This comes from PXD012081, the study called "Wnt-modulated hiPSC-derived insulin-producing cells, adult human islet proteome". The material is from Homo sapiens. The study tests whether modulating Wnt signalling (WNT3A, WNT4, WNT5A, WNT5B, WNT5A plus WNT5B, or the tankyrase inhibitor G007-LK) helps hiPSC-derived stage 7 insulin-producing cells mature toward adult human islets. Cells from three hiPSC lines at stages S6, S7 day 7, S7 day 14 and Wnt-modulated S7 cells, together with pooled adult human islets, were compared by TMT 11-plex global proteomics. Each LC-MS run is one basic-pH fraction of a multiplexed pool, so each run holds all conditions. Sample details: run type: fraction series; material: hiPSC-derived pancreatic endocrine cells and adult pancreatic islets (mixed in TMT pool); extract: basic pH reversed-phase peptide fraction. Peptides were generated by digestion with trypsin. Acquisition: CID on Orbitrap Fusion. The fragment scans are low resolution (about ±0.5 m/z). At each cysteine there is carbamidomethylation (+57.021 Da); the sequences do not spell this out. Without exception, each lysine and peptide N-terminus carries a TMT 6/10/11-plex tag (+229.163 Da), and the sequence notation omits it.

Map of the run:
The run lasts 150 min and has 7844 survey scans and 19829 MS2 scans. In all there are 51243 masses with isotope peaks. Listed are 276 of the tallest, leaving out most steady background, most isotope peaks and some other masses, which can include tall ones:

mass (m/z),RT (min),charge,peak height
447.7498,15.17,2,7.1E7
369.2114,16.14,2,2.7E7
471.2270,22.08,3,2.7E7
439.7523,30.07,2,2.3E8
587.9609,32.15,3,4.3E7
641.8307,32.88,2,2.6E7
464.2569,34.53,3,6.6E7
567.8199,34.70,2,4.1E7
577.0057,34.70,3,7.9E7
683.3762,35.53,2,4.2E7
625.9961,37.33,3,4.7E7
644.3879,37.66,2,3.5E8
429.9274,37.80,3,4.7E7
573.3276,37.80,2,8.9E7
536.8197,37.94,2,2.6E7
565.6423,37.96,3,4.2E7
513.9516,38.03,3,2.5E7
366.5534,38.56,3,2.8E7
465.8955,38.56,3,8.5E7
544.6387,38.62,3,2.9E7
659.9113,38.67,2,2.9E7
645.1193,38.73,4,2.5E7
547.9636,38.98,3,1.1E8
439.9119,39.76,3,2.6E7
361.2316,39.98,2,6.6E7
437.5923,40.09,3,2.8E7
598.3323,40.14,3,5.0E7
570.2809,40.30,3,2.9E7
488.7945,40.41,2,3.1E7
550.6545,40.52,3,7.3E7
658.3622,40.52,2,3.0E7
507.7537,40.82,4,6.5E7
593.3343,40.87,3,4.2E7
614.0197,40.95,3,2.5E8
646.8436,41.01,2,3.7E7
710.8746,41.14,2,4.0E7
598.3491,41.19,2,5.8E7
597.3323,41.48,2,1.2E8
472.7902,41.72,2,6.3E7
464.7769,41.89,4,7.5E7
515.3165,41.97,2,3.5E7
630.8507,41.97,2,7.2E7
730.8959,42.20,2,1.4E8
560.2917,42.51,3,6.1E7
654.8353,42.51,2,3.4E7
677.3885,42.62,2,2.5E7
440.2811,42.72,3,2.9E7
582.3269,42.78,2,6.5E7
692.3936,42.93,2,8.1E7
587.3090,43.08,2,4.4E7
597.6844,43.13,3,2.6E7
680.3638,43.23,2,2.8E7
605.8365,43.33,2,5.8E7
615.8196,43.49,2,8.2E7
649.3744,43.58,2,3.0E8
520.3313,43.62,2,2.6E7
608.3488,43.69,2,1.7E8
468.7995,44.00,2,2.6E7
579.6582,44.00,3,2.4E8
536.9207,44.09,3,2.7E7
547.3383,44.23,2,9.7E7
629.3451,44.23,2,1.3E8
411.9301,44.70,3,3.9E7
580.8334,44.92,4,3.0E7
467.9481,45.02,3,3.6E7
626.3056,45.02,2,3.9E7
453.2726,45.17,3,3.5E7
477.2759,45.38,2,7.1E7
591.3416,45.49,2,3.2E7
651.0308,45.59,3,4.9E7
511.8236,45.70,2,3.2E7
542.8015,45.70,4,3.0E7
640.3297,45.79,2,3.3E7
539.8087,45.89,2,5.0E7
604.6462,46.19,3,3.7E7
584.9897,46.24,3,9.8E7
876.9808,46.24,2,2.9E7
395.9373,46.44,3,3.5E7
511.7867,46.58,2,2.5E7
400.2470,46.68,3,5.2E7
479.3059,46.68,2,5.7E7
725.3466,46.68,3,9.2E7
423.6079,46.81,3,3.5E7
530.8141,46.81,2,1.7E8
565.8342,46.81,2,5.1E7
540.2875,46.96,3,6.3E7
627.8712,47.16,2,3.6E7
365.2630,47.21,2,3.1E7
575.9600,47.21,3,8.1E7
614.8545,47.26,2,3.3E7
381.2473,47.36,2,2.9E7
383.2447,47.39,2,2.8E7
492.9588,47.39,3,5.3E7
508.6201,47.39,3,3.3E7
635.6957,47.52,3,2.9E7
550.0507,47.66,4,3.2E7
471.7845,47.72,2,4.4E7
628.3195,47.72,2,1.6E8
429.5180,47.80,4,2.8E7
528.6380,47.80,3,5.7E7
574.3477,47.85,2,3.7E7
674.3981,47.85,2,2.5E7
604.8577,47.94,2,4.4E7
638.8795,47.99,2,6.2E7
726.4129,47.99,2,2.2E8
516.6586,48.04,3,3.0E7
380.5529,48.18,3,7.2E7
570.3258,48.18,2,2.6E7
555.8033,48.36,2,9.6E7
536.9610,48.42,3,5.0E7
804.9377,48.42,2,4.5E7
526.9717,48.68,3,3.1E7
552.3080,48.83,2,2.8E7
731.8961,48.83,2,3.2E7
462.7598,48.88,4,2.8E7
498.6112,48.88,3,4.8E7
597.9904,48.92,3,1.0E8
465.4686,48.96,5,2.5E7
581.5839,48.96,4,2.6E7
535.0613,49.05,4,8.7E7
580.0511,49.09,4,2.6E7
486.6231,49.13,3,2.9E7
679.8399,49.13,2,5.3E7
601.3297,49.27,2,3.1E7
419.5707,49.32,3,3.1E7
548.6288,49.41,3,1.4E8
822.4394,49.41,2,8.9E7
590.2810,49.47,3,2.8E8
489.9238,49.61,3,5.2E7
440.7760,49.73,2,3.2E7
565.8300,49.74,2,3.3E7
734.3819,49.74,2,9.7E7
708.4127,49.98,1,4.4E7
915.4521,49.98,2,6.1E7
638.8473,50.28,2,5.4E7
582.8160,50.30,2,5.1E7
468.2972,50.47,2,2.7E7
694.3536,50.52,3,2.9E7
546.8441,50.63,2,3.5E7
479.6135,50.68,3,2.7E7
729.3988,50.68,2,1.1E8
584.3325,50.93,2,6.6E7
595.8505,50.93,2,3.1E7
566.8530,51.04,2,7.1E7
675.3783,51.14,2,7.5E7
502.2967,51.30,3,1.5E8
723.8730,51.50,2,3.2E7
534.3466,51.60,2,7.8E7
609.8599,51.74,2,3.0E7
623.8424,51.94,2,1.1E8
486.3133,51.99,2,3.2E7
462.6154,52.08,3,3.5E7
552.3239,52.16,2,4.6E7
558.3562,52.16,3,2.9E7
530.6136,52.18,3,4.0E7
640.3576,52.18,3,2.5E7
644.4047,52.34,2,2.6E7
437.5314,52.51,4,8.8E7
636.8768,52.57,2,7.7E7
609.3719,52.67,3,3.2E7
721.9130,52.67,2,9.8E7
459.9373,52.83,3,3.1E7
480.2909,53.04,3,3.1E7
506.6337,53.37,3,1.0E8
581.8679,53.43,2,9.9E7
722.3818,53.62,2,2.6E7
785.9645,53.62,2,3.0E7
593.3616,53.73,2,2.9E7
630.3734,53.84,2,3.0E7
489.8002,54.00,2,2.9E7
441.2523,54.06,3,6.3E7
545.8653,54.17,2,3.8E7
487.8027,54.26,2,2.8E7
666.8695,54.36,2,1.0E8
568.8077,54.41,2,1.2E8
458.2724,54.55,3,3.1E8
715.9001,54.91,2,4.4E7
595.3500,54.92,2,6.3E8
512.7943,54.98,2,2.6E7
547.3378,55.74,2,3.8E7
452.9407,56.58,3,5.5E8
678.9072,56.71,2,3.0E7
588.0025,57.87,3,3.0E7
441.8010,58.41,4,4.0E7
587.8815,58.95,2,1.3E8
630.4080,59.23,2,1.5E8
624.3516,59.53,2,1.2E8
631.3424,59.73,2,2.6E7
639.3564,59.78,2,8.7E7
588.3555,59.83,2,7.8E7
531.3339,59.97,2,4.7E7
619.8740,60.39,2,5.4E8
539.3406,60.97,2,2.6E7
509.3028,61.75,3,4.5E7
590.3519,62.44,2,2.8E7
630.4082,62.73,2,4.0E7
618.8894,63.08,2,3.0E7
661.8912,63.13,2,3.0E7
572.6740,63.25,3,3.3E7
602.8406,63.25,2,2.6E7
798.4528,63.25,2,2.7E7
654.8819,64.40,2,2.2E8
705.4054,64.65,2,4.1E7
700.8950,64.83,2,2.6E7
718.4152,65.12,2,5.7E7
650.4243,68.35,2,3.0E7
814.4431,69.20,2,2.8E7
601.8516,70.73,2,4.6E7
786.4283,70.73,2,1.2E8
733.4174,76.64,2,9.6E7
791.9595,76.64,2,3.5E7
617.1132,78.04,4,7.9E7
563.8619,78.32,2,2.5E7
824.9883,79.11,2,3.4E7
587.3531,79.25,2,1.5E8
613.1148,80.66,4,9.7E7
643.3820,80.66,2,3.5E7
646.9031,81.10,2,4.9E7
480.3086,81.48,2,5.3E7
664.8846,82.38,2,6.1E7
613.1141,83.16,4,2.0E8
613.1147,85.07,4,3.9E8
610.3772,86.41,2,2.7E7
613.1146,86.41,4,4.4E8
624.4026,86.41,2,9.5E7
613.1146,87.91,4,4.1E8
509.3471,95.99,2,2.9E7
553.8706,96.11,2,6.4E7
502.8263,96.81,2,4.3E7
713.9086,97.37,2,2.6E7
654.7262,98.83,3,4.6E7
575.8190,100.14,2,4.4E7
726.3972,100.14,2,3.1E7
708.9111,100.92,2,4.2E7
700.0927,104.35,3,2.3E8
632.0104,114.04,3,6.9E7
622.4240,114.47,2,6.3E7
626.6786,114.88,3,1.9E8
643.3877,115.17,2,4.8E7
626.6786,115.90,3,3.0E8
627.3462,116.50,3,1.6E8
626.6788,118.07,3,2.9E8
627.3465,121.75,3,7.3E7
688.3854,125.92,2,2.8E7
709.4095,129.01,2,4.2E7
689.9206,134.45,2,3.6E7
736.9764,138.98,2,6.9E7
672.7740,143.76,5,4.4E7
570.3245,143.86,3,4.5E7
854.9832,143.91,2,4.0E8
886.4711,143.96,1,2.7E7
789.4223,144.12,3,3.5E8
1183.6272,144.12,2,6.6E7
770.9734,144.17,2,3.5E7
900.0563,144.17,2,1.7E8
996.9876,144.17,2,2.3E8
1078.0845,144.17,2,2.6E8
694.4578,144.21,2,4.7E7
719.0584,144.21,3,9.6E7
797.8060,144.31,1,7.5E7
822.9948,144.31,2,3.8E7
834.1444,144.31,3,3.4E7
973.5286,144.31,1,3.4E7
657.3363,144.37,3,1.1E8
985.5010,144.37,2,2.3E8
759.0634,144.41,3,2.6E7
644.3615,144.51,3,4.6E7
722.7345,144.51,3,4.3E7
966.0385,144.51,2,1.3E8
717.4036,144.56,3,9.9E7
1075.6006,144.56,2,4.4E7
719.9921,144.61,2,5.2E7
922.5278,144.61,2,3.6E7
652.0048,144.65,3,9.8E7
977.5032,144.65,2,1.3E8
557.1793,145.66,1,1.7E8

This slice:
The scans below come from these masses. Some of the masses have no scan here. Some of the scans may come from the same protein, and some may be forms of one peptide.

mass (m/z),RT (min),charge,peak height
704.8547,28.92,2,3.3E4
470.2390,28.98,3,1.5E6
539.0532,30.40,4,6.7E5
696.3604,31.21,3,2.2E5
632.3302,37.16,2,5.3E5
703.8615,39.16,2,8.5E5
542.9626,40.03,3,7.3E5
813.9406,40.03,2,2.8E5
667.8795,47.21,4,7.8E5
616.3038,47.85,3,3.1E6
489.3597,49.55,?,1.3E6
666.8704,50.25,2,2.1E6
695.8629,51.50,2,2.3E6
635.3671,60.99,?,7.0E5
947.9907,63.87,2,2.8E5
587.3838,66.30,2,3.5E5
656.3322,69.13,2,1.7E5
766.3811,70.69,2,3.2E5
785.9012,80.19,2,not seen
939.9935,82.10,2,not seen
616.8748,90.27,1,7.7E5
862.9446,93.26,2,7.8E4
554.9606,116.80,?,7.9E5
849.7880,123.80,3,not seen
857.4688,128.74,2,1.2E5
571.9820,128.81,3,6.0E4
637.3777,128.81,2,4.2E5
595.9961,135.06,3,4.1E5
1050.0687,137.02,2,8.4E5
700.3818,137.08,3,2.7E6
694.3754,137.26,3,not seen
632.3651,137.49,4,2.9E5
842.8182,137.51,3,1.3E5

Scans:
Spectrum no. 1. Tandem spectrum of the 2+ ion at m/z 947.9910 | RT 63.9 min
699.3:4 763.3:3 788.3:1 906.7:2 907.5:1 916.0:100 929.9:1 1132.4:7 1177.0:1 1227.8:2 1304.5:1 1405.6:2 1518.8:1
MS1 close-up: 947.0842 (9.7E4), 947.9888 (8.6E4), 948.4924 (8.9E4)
Matched peaks:
y11: 1132.4
y14 +TGD: 1405.6
b5: 763.3
Candidate: M(ox)ITGDSQETAVAIASR (0.90)
Protein: Calcium-transporting ATPase type 2C member 1 (ATP2C1, P98194)

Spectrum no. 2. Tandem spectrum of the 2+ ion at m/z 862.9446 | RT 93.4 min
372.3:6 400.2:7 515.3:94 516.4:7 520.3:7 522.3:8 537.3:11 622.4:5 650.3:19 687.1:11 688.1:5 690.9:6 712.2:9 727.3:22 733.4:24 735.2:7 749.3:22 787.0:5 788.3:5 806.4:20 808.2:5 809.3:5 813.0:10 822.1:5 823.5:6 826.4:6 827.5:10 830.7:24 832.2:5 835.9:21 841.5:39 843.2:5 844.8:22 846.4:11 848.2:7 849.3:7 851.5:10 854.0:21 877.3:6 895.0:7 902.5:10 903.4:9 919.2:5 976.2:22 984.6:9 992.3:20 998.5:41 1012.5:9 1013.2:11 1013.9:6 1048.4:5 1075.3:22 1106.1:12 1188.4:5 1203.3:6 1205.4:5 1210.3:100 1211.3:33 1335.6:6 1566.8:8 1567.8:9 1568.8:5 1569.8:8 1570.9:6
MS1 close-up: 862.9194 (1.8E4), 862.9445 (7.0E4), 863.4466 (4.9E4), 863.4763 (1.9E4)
Matched peaks:
y8: 998.5
y10 +PD: 1210.3
b2 +GL: 400.2
b3 +D: 515.3
b5 +PD: 727.3
a2: 372.3
p-H2O²⁺: 854.0
b3 isotope: 516.4
y10 isotope: 1211.3
Candidate: GLDPDTNYQFAVR (0.85); or another sequence or form (0.15)
Protein: Pikachurin (EGFLAM, Q63HQ2)

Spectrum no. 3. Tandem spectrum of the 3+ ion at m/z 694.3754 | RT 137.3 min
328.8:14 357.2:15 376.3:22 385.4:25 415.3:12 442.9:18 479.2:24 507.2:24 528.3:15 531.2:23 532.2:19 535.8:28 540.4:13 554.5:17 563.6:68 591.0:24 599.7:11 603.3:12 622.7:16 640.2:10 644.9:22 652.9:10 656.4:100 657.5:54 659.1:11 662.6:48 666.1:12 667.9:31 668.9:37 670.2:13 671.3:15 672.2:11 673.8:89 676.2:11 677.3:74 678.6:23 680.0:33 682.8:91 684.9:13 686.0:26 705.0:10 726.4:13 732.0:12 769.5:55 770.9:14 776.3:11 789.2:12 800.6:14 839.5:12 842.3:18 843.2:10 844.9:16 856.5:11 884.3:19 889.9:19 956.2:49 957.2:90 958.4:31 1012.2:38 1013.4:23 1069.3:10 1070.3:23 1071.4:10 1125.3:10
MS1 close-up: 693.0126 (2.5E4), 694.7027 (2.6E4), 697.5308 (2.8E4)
Matched peaks:
y4: 531.2
y7 +TD(-h2o)L: 842.3
y8 +N: 956.2
y10²⁺ +QI: 599.7
b2 +AN: 415.3
b3 +L: 528.3
b4 +Q: 656.4
b5 +I: 769.5
b6 +D: 884.3
b7 +Q: 1012.2
b8²⁺ +I: 563.6
b4 isotope: 657.5
y7 isotope: 843.2
b7 isotope: 1013.4
Candidate: ANLQIDQINTD(-h2o)LNLER (0.65); or ANLQIDQINT(-h2o)DLNLER (0.20)
The fragments leave the site open.
Protein: Myosin-9 (MYH9, P35579)

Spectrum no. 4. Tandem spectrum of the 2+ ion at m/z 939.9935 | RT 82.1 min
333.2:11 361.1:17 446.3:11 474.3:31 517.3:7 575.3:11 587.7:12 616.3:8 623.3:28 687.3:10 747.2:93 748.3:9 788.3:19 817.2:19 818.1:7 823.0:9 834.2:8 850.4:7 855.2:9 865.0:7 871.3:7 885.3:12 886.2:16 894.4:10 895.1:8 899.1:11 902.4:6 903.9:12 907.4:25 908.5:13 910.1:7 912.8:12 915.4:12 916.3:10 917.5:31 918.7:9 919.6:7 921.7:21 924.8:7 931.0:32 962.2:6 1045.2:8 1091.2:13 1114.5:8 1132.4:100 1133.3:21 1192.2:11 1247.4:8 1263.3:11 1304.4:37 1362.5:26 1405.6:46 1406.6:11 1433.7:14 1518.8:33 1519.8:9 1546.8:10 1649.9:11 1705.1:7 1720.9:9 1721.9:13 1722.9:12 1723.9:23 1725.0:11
Relative to scan 1, the neutral mass is about 15.99 Da lighter. Recurring here: that scan's y11 and y14. Moved by the same mass: scan 1's b5 to 747.2.
Matched peaks:
y5: 517.3
y6 +V: 616.3
y7 +A: 687.3
y8 +T: 788.3
y9 +E: 917.5
y10 +Q: 1045.2
y11 +S: 1132.4
y12 +D: 1247.4
y13 +G: 1304.4
y14 +T: 1405.6
y15 +I: 1518.8
b1 +M: 361.1
b2 +I: 474.3
b3 +T: 575.3
b5 +GD: 747.2
b6 +S: 834.2
b7 +Q: 962.2
b9 +ET: 1192.2
b10 +A: 1263.3
b11 +V: 1362.5
b12 +A: 1433.7
b13 +I: 1546.8
y11-H2O: 1114.5
y3 or a1: 333.2
y4 or a2: 446.3
p-H2O²⁺: 931.0
b5 isotope: 748.3
y9 isotope: 918.7
y11 isotope: 1133.3
y14 isotope: 1406.6
y15 isotope: 1519.8
Candidate: MITGDSQETAVAIASR (0.99)
Protein: Calcium-transporting ATPase type 2C member 1 (ATP2C1, P98194)

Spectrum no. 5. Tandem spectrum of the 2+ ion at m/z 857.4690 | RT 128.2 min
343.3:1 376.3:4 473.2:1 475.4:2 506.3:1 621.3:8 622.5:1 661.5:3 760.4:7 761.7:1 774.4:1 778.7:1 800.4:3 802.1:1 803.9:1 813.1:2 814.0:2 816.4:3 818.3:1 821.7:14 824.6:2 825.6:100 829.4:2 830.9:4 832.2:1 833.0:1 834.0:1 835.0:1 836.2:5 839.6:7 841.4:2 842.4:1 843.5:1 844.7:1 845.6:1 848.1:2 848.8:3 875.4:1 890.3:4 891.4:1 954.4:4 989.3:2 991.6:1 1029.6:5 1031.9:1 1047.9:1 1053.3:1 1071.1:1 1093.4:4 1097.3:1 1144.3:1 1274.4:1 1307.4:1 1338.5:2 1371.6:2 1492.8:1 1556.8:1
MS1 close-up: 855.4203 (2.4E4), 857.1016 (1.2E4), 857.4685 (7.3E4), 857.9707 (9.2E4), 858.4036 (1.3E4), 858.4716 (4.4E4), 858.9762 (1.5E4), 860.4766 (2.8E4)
Matched peaks:
y1 +K: 376.3
y2 +V: 475.4
y3 +W: 661.5
y4 +V: 760.4
y7 +M(ox)AD: 1093.4
b3 +LYD: 621.3
b6 +M(ox)AD: 954.4
b5-H2O: 821.7
b3 isotope: 622.5
Candidate: LYDM(ox)ADVWVK (0.99)
Protein: Exocyst complex component 4 (EXOC4, Q96A65)

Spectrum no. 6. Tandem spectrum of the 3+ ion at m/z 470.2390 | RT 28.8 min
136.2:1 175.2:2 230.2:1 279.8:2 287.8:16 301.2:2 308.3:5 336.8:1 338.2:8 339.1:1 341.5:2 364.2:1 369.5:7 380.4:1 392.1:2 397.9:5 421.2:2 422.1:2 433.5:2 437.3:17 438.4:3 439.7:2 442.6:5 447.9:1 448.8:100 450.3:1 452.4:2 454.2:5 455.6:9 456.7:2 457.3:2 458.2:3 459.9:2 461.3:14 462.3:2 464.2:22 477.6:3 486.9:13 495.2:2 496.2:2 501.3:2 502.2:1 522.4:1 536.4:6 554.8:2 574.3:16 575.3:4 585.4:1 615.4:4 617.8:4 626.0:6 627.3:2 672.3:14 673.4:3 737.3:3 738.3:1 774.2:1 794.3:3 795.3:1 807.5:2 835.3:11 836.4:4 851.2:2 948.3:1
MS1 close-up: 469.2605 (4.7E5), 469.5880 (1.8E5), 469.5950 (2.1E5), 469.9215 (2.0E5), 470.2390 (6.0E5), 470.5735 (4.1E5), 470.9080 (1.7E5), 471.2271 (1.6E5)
Matched peaks:
y1 +R: 175.2
y2 +Y: 338.2
y3 +V: 437.3
y4 +H: 574.3
y4²⁺: 287.8
y5 +Y: 737.3
y6 +G: 794.3
y6²⁺: 397.9
b2 +AC: 461.3
b4 +PG: 615.4
b5 +G: 672.3
b6 +Y: 835.3
b7²⁺ +H: 486.9
b8²⁺ +V: 536.4
b9²⁺ +Y: 617.8
p-H2O³⁺: 464.2
y3 isotope: 438.4
b2 isotope: 462.3
y4 isotope: 575.3
b5 isotope: 673.4
y5 isotope: 738.3
y6 isotope: 795.3
b6 isotope: 836.4
Candidate: ACPGGYHVYR (0.99)
Protein: Pancreatic secretory granule membrane major glycoprotein GP2 (GP2, P55259)

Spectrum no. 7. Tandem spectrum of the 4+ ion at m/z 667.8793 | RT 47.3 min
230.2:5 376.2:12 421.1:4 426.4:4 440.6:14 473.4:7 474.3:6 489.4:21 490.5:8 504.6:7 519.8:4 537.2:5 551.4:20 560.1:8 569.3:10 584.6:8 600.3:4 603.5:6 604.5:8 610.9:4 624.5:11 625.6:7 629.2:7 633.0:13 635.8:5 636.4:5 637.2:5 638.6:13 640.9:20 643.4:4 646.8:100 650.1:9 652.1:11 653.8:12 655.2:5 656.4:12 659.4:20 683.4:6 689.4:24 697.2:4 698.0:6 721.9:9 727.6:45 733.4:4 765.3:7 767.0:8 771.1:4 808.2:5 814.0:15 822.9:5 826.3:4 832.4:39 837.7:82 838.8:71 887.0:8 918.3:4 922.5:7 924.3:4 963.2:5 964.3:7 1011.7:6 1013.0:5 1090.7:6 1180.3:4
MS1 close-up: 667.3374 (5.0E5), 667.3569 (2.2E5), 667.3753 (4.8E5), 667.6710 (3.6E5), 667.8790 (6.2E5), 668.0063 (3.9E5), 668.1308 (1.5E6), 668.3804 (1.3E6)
Matched peaks:
y1 +K: 376.2
y2 +L: 489.4
y3 +D: 604.5
y7²⁺: 638.6
y9²⁺ +QE: 767.0
b3²⁺ +KYE: 440.6
b5²⁺ +QE: 569.3
b6²⁺ +Q: 633.0
b8³⁺ +EK: 584.6
b12²⁺: 1090.7
b12³⁺: 727.6
y2 isotope: 490.5
Candidate: KYEQEQEKGQEDLK (0.99)
Protein: Translation initiation factor IF-2, mitochondrial (MTIF2, P46199)

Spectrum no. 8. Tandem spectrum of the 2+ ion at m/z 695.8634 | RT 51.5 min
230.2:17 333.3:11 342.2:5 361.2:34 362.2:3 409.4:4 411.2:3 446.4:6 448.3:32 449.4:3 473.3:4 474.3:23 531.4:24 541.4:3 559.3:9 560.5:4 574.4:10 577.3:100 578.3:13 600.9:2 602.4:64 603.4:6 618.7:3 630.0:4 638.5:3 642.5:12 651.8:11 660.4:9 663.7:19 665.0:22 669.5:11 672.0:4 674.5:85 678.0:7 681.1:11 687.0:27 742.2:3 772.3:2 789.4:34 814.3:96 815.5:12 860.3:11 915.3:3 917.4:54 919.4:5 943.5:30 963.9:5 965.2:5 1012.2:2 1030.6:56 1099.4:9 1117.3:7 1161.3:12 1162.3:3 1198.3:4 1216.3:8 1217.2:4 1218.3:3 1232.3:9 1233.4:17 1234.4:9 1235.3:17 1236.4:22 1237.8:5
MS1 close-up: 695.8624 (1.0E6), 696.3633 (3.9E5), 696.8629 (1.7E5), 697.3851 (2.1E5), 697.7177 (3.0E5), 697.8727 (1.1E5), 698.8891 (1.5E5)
Matched peaks:
y4: 448.3
y5 +E: 577.3
y7 +PD: 789.4
y8 +A: 860.3
y9 +G: 917.4
y10 +L: 1030.6
b2 +ML: 474.3
b3 +G: 531.4
b4 +A: 602.4
b7 +PDE: 943.5
y5-H2O: 559.3
y7-NH3: 772.3
a1: 333.3
a2: 446.4
a4: 574.4
y3 or b1: 361.2
p-H2O²⁺: 687.0
y4 isotope: 449.4
y5-H2O isotope: 560.5
y5 isotope: 578.3
b4 isotope: 603.4
Candidate: MLGAPDESSVR (0.99)
Protein: Kinesin-like protein KIF21A (KIF21A, Q7Z4S6)

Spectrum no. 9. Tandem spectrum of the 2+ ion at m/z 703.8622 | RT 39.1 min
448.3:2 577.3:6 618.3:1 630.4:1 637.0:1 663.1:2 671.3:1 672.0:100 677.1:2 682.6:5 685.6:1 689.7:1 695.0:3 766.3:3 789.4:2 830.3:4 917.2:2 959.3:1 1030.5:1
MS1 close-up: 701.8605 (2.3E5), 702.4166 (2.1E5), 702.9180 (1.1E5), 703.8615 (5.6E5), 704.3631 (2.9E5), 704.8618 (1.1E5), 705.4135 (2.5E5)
Matched peaks:
y4: 448.3
y5 +E: 577.3
b6: 830.3
p-H2O²⁺: 695.0
Candidate: M(ox)LGAPDESSVR (0.90)
Protein: Kinesin-like protein KIF21A (KIF21A, Q7Z4S6)

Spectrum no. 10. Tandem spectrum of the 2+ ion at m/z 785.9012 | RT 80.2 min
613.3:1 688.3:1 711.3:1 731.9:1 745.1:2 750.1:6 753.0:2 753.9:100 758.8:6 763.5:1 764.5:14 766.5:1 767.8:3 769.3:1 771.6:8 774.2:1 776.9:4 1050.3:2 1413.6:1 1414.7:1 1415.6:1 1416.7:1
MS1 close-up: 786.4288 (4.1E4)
Matched peaks:
y6-NH3: 764.5
p-H2O²⁺: 776.9
Candidate: LGTECFLAQM(ox)R (0.60); or another sequence or form (0.40)
Protein: Centromere/kinetochore protein zw10 homolog (ZW10, O43264), if the peptide is right

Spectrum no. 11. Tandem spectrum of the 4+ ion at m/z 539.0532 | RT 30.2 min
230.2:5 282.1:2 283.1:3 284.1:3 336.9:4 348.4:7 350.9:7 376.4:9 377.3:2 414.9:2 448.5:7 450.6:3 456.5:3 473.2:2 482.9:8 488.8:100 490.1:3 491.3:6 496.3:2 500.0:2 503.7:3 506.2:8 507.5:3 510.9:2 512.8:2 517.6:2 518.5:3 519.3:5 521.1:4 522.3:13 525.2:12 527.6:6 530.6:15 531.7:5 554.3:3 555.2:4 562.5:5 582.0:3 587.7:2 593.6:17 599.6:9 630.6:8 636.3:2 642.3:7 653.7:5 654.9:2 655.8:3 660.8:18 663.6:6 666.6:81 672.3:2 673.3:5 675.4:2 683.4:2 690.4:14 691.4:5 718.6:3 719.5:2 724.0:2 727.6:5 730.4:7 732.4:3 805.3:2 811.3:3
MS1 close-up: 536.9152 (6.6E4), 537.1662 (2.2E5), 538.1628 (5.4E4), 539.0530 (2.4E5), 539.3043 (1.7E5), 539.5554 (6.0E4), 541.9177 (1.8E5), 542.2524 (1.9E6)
Matched peaks:
y1 +K: 376.4
y2 +D: 491.3
y4 +QA: 690.4
b8³⁺: 488.8
b11³⁺ +QAD: 593.6
y1 isotope: 377.3
y4 isotope: 691.4
Candidate: RNAEQYKDQADK (0.99)
Protein: Myosin-9 (MYH9, P35579)

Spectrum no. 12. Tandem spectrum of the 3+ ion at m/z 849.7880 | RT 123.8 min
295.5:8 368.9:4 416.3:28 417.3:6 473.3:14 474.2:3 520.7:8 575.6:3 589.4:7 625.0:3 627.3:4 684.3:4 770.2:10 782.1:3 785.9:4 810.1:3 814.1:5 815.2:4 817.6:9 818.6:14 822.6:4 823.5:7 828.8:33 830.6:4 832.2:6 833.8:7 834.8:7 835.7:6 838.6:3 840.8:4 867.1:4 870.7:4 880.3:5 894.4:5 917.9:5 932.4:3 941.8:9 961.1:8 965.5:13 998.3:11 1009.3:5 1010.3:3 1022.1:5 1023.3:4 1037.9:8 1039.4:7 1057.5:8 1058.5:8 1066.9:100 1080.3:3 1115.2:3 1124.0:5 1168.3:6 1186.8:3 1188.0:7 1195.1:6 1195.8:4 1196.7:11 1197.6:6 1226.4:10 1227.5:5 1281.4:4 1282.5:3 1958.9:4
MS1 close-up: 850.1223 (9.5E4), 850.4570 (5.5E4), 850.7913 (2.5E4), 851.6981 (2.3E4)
Matched peaks:
y3 +KGR: 589.4
y3²⁺: 295.5
y7²⁺: 520.7
y12²⁺: 770.2
y13²⁺ +E: 834.8
y15²⁺ +PV: 932.4
y16²⁺ +G: 961.1
y18²⁺ +PN: 1066.9
y19²⁺ +D: 1124.0
b2 +AD: 416.3
b4 +PN: 627.3
b5 +G: 684.3
b17: 1958.9
y18-H2O²⁺: 1057.5
y19-H2O²⁺: 1115.2
b11-H2O²⁺: 625.0
b2 isotope: 417.3
Candidate: ADPNGPVEGTVIESFTDKGR (0.99)
Protein: Translation initiation factor IF-2, mitochondrial (MTIF2, P46199)

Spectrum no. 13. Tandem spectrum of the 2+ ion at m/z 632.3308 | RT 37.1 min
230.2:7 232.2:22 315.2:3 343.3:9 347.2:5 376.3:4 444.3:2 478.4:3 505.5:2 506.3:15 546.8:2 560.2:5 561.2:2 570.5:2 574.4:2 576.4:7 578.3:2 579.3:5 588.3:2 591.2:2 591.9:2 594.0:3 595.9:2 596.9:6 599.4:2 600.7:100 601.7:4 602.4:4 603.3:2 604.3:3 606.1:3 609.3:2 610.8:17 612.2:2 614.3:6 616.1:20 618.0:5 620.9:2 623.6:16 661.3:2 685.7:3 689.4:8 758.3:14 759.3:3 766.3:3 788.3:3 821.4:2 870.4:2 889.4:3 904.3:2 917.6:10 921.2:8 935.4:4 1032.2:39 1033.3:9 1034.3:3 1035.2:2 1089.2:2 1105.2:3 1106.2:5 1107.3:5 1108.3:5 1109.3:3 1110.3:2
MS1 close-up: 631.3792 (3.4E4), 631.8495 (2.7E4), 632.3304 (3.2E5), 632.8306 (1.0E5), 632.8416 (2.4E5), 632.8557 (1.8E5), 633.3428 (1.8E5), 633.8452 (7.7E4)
Matched peaks: nothing assigned
Candidate: not identified

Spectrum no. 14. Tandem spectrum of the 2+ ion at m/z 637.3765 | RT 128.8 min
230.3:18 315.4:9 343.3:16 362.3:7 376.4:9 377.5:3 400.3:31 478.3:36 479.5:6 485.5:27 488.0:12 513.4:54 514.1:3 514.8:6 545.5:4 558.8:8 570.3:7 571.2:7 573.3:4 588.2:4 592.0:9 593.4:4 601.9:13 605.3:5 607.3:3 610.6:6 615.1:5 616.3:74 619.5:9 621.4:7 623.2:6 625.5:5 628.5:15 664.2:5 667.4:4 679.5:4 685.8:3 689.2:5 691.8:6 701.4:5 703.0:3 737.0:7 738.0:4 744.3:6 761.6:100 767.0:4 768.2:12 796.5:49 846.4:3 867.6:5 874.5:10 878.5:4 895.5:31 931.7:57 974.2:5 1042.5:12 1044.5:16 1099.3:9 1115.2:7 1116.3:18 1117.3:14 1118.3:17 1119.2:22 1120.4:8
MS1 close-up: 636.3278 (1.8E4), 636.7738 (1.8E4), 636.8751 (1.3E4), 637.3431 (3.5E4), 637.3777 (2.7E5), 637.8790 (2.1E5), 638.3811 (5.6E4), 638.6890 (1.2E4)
Matched peaks:
y4: 478.3
y5 +E: 607.3
y7 +PG: 761.6
y8 +L: 874.5
y9 +G: 931.7
b1 +L: 343.3
b2 +G: 400.3
b3 +L: 513.4
b4 +P: 610.6
b5 +G: 667.4
b6 +E: 796.5
b7 +V: 895.5
b8 +F: 1042.5
y3-NH3: 362.3
a1: 315.4
a3: 485.5
a7: 867.6
p-H2O²⁺: 628.5
y4 isotope: 479.5
Candidate: LGLPGEVFGR (0.99)
Protein: Zinc finger protein ZIC 2 (ZIC2, O95409)

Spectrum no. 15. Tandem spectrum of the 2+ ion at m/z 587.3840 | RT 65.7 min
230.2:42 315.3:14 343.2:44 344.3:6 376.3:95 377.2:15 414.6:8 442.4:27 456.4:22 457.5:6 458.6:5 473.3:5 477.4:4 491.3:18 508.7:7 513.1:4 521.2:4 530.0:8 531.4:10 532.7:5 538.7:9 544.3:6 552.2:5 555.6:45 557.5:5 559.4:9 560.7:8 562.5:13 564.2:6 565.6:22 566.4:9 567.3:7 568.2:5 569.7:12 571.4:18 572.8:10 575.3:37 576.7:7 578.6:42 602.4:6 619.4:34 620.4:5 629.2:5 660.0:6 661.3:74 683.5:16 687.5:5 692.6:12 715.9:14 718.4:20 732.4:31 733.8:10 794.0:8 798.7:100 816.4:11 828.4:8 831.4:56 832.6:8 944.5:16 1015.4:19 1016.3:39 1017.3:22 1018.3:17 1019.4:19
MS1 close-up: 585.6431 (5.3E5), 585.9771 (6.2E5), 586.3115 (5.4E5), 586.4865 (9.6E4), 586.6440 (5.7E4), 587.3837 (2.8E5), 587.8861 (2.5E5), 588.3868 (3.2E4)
Matched peaks:
y1 +K: 376.3
y2 +D: 491.3
y4 +LG: 661.3
y5 +A: 732.4
y6 +V: 831.4
b1 +L: 343.2
b2 +V: 442.4
b5 +ALG: 683.5
y2-H2O: 473.3
a1: 315.3
p-H2O²⁺: 578.6
y1 isotope: 377.2
y6 isotope: 832.6
Candidate: LVALGDK (0.50); or another sequence or form (0.50)
Protein: Putative malate dehydrogenase 1B (MDH1B, Q5I0G3), if the peptide is right

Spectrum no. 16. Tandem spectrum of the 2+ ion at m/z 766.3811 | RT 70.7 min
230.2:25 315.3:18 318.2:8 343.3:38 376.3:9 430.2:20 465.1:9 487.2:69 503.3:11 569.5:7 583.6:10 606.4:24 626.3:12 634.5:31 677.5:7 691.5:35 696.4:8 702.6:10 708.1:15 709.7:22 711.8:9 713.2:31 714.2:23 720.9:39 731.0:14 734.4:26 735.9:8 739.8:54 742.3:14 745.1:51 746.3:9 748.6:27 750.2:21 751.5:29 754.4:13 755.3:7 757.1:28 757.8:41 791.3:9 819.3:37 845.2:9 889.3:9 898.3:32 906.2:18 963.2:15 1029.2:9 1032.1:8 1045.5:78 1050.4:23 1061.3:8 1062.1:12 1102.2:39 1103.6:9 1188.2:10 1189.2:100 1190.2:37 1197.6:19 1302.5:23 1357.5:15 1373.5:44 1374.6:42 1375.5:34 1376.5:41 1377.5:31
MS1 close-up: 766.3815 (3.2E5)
Matched peaks:
y5: 626.3
y6 +S: 713.2
y8 +GQ: 898.3
y9 +F: 1045.5
y10 +G: 1102.2
y11 +S: 1189.2
b1 +L: 343.3
b2 +S: 430.2
b3 +G: 487.2
b4 +F: 634.5
b5 +G: 691.5
b6 +Q: 819.3
b7 +S: 906.2
b8 +G: 963.2
b9 +S: 1050.4
b10 +F: 1197.6
b11 +C: 1357.5
y3-NH3: 465.1
y6-NH3: 696.4
b7-NH3: 889.3
a1: 315.3
a4: 606.4
a6: 791.3
y11 isotope: 1190.2
Candidate: LSGFGQSGSFCR (0.99)
Protein: Alpha-methylacyl-CoA racemase (AMACR, Q9UHK6)

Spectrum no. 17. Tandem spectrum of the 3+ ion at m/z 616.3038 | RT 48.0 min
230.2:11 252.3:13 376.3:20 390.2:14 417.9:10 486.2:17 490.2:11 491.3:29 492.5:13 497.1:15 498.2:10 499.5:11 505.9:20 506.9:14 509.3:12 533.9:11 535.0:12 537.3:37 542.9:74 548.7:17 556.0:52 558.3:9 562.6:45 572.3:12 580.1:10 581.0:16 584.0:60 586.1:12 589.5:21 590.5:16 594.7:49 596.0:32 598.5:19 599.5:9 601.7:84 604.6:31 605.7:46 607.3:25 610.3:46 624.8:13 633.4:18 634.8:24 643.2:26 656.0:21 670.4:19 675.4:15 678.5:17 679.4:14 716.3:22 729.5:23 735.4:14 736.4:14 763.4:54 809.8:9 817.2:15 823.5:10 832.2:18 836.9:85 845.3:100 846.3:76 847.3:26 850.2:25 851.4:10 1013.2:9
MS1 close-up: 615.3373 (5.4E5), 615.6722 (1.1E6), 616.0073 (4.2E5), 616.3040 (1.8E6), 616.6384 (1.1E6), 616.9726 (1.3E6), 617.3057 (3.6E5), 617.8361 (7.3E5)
Matched peaks:
y4²⁺: 252.3
y7²⁺ +TTE: 417.9
y8²⁺ +Y: 499.5
y9²⁺ +S: 542.9
y10²⁺ +E: 607.3
y11²⁺ +P: 656.0
y12²⁺ +F: 729.5
b1 +C: 390.2
b2 +F: 537.3
b4 +PE: 763.4
b12²⁺: 836.9
a2: 509.3
p-H2O³⁺: 610.3
Candidate: CFPESYTTEATRR (0.99)
Protein: Bleomycin hydrolase (BLMH, Q13867)

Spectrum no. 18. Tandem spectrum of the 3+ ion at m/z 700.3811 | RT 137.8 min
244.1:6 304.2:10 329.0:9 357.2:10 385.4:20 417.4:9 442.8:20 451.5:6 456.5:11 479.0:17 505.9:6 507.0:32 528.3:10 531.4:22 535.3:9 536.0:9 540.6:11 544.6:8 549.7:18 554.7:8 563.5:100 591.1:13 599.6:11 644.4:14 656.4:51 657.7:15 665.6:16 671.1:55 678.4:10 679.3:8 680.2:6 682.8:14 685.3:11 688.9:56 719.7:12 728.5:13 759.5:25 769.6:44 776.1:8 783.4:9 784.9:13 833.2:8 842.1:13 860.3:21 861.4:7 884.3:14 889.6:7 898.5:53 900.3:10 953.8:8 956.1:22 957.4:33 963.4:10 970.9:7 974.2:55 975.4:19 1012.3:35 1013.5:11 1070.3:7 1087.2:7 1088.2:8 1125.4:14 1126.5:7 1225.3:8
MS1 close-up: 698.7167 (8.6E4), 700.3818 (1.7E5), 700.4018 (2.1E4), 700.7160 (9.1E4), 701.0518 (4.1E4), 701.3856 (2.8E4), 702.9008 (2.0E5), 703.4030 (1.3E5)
Matched peaks:
y2 +ER: 304.2
y3 +L: 417.4
y4 +N: 531.4
y5 +L: 644.4
y6 +D: 759.5
y7 +T: 860.3
y8 +N: 974.2
y9 +I: 1087.2
y9²⁺: 544.6
y11²⁺ +DQ: 665.6
y15²⁺: 900.3
b3 +ANL: 528.3
b4 +Q: 656.4
b5 +I: 769.6
b6 +D: 884.3
b7 +Q: 1012.3
b7²⁺: 507.0
b8 +I: 1125.4
b8²⁺: 563.5
b10²⁺ +NT: 671.1
b11²⁺ +D: 728.5
b12²⁺ +L: 784.9
b13²⁺ +N: 842.1
b14²⁺ +L: 898.5
b15²⁺ +E: 963.4
b12-H2O²⁺: 776.1
b14-H2O²⁺: 889.6
b15-H2O²⁺: 953.8
y7 isotope: 861.4
y8 isotope: 975.4
b7 isotope: 1013.5
b8 isotope: 1126.5
Candidate: ANLQIDQINTDLNLER (0.99)
Protein: Myosin-9 (MYH9, P35579)

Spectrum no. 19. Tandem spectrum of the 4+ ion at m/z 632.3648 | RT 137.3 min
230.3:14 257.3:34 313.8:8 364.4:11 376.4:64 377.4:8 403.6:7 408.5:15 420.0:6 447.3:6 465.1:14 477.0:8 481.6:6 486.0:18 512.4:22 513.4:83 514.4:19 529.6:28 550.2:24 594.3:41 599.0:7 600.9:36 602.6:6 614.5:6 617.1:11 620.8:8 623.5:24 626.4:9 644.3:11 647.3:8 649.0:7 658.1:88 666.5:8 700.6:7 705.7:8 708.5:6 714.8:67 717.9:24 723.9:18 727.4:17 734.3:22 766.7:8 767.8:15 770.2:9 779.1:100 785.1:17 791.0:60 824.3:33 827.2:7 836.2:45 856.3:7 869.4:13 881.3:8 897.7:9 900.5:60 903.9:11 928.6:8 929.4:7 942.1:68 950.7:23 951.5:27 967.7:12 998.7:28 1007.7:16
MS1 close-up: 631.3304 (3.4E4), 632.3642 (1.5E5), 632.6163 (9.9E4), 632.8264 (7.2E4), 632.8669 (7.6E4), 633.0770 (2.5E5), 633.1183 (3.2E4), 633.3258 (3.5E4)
Matched peaks:
y1 +K: 376.4
y2 +H: 513.4
y2²⁺: 257.3
y3 +L: 626.4
y3²⁺: 313.8
y4 +T: 727.4
y4²⁺: 364.4
y6²⁺ +NE: 486.0
y7²⁺ +E: 550.2
y13³⁺: 614.5
b3²⁺ +VKE: 408.5
b4 +L: 928.6
b4²⁺: 465.1
b5²⁺ +E: 529.6
b6²⁺ +E: 594.3
b7²⁺ +Q: 658.1
b8²⁺ +L: 714.8
b9²⁺ +E: 779.1
b10²⁺ +N: 836.2
b11²⁺ +E: 900.5
b12²⁺ +T: 951.5
b13²⁺ +L: 1007.7
b14³⁺ +H: 717.9
b7-H2O²⁺: 649.0
b12-H2O²⁺: 942.1
b13-H2O²⁺: 998.7
y1 isotope: 377.4
y2 isotope: 514.4
Candidate: VKELEEQLENETLHK (0.99)
Protein: Shootin-1 (SHTN1, A0MZ66)

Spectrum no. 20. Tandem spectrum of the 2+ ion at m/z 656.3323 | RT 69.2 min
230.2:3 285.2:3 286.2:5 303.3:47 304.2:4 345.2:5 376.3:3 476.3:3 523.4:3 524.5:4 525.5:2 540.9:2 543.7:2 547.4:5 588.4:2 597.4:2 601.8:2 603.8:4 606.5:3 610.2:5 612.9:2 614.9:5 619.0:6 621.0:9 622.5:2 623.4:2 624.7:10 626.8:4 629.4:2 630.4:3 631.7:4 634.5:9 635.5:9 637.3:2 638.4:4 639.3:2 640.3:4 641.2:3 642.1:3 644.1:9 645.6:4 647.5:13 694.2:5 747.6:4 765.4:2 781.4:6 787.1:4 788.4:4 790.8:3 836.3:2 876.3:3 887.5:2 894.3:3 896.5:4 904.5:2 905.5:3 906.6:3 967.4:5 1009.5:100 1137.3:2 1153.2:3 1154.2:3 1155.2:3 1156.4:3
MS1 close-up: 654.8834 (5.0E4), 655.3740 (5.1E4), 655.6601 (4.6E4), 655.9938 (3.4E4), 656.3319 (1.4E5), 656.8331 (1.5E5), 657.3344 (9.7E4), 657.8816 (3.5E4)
Matched peaks:
y2 +QR: 303.3
y6: 765.4
y8 +MA: 967.4
b1 +D: 345.2
b2 +M: 476.3
b3 +A: 547.4
b4 +F: 694.2
b5 +S: 781.4
b7 +ID: 1009.5
y2-H2O: 285.2
y2-NH3: 286.2
p-H2O²⁺: 647.5
Candidate: DMAFSIDQR (0.99)
Protein: Plexin-A2 (PLXNA2, O75051)

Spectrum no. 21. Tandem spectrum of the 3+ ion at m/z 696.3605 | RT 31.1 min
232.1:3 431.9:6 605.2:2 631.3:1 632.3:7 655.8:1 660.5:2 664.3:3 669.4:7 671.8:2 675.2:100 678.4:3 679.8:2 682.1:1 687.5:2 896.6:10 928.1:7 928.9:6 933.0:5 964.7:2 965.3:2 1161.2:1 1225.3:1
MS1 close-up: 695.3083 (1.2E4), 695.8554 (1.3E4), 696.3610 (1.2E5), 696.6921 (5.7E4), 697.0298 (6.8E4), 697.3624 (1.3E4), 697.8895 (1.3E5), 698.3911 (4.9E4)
Matched peaks:
y2 +GR: 232.1
y6²⁺: 431.9
b12²⁺: 928.9
y4-NH3: 687.5
b6-NH3: 965.3
Candidate: QQFM(ox)TTQDASKDGR (0.60); or another sequence or form (0.40)
Protein: Secretagogin (SCGN, O76038), if the peptide is right

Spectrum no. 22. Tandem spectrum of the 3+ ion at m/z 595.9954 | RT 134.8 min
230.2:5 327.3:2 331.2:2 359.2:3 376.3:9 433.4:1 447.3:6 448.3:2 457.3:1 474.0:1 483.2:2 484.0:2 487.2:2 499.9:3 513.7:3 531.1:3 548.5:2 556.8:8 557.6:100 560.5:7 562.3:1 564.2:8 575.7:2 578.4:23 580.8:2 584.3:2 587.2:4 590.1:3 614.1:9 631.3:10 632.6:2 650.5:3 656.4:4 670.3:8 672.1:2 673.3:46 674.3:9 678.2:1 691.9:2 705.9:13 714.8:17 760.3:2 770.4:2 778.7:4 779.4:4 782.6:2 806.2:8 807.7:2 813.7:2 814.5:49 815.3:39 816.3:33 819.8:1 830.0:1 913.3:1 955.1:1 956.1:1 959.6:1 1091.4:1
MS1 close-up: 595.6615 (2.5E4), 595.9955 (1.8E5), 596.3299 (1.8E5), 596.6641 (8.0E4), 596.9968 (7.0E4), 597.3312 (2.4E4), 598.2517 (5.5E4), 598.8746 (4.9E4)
Matched peaks:
y1 +K: 376.3
y2 +A: 447.3
y3 +L: 560.5
y4 +A: 631.3
y7²⁺ +AIE(na): 484.0
y8²⁺ +F: 557.6
y10²⁺ +AD: 650.5
y11²⁺ +Q: 714.8
b2 +EQ: 487.2
b4 +AD: 673.3
b8²⁺: 578.4
b9²⁺ +A: 614.1
b10²⁺ +L: 670.3
b4-NH3: 656.4
p-H2O³⁺: 590.1
b4 isotope: 674.3
Candidate: EQADFAIEALAK, carrying a sodium ion in place of a proton (+21.982 Da) at an undetermined site (0.70); or EQADFALEALAK and a sodium ion in place of a proton (+21.982 Da), position not fixed by the fragments (0.15)
The sequence fits with Ile and with Leu.
Protein: Myosin-9 (MYH9, P35579) (or a close relative)

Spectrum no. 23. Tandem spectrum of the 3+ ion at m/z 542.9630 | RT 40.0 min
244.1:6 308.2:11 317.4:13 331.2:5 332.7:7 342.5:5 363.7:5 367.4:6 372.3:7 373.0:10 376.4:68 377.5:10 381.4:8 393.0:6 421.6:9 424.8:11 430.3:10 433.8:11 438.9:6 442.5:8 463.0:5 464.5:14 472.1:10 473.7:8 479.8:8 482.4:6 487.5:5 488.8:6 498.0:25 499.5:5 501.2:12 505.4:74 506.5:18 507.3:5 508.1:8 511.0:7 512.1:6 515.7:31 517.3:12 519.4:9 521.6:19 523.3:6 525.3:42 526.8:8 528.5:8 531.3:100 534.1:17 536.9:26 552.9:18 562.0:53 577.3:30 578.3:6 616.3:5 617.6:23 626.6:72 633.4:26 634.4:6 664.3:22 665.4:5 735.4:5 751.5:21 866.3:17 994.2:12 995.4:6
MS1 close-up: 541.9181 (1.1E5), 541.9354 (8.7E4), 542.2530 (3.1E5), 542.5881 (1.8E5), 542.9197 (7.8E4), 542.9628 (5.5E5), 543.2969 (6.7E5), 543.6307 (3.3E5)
Matched peaks:
y2 +EK: 505.4
y3 +Q: 633.4
y3²⁺: 317.4
y4²⁺ +Q: 381.4
y5²⁺ +D: 438.9
y6²⁺ +S: 482.4
b3 +AYI: 577.3
b4 +S: 664.3
b5 +S: 751.5
b6 +D: 866.3
b6²⁺: 433.8
b7²⁺ +Q: 498.0
b8²⁺ +Q: 562.0
b9²⁺ +E: 626.6
y3-NH3: 616.3
b6-H2O²⁺: 424.8
b7-H2O²⁺: 488.8
b8-H2O²⁺: 552.9
y1 or b5²⁺: 376.4
y2 isotope: 506.5
b3 isotope: 578.3
y3 isotope: 634.4
b4 isotope: 665.4
Candidate: AYISSDQQEK (0.99)
Protein: Intraflagellar transport protein 81 homolog (IFT81, Q8WYA0)

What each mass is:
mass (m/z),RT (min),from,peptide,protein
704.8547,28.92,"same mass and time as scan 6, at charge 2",ACPGGYHVYR,GP2
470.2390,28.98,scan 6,ACPGGYHVYR,GP2
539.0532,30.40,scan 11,RNAEQYKDQADK,MYH9
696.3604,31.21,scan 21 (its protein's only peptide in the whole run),QQFM(ox)TTQDASKDGR (uncertain),"SCGN, if the peptide is right (rests on one peptide)"
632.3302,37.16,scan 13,unknown,-
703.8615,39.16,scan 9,M(ox)LGAPDESSVR,KIF21A
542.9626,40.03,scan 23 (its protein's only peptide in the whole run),AYISSDQQEK,IFT81 (rests on one peptide)
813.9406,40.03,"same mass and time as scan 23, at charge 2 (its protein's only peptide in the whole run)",AYISSDQQEK,IFT81 (rests on one peptide)
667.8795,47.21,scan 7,KYEQEQEKGQEDLK,MTIF2
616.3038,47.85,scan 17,CFPESYTTEATRR,BLMH
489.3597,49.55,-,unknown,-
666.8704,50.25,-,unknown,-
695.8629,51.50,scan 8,MLGAPDESSVR,KIF21A
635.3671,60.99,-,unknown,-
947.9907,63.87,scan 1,M(ox)ITGDSQETAVAIASR,ATP2C1
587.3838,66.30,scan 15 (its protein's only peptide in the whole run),LVALGDK (uncertain),"MDH1B, if the peptide is right (rests on one peptide)"
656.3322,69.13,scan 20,DMAFSIDQR,PLXNA2
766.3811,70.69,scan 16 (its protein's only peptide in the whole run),LSGFGQSGSFCR,AMACR (rests on one peptide)
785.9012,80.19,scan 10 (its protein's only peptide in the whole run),LGTECFLAQM(ox)R (uncertain),"ZW10, if the peptide is right (rests on one peptide)"
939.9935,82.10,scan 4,MITGDSQETAVAIASR,ATP2C1
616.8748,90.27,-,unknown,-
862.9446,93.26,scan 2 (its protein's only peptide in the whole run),GLDPDTNYQFAVR,EGFLAM (rests on one peptide)
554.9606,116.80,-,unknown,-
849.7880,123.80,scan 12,ADPNGPVEGTVIESFTDKGR,MTIF2
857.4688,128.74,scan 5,LYDM(ox)ADVWVK,EXOC4
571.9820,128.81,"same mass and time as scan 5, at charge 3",LYDM(ox)ADVWVK,EXOC4
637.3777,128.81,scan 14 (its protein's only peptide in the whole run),LGLPGEVFGR,ZIC2 (rests on one peptide)
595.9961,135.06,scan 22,"EQADFAIEALAK, carrying a sodium ion in place of a proton (+21.982 Da) at an undetermined site (I or L uncertain)",MYH9 (or a close relative)
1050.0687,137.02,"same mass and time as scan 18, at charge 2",ANLQIDQINTDLNLER,MYH9
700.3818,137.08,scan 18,ANLQIDQINTDLNLER,MYH9
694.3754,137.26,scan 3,ANLQIDQINTD(-h2o)LNLER (site uncertain),MYH9
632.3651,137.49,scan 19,VKELEEQLENETLHK,SHTN1
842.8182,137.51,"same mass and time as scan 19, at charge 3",VKELEEQLENETLHK,SHTN1

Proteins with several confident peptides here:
- Scans 3, 11, 18 and 22: 3 peptides of Myosin-9 (MYH9, P35579). These scans cover residues 408-419, 1755-1770 and 1856-1867 of its 1960 residues. 1 of the peptides could also come from a close relative.
- Scans 7 and 12: 2 peptides of Translation initiation factor IF-2, mitochondrial (MTIF2, P46199). These scans cover residues 349-368 and 448-461 of its 727 residues.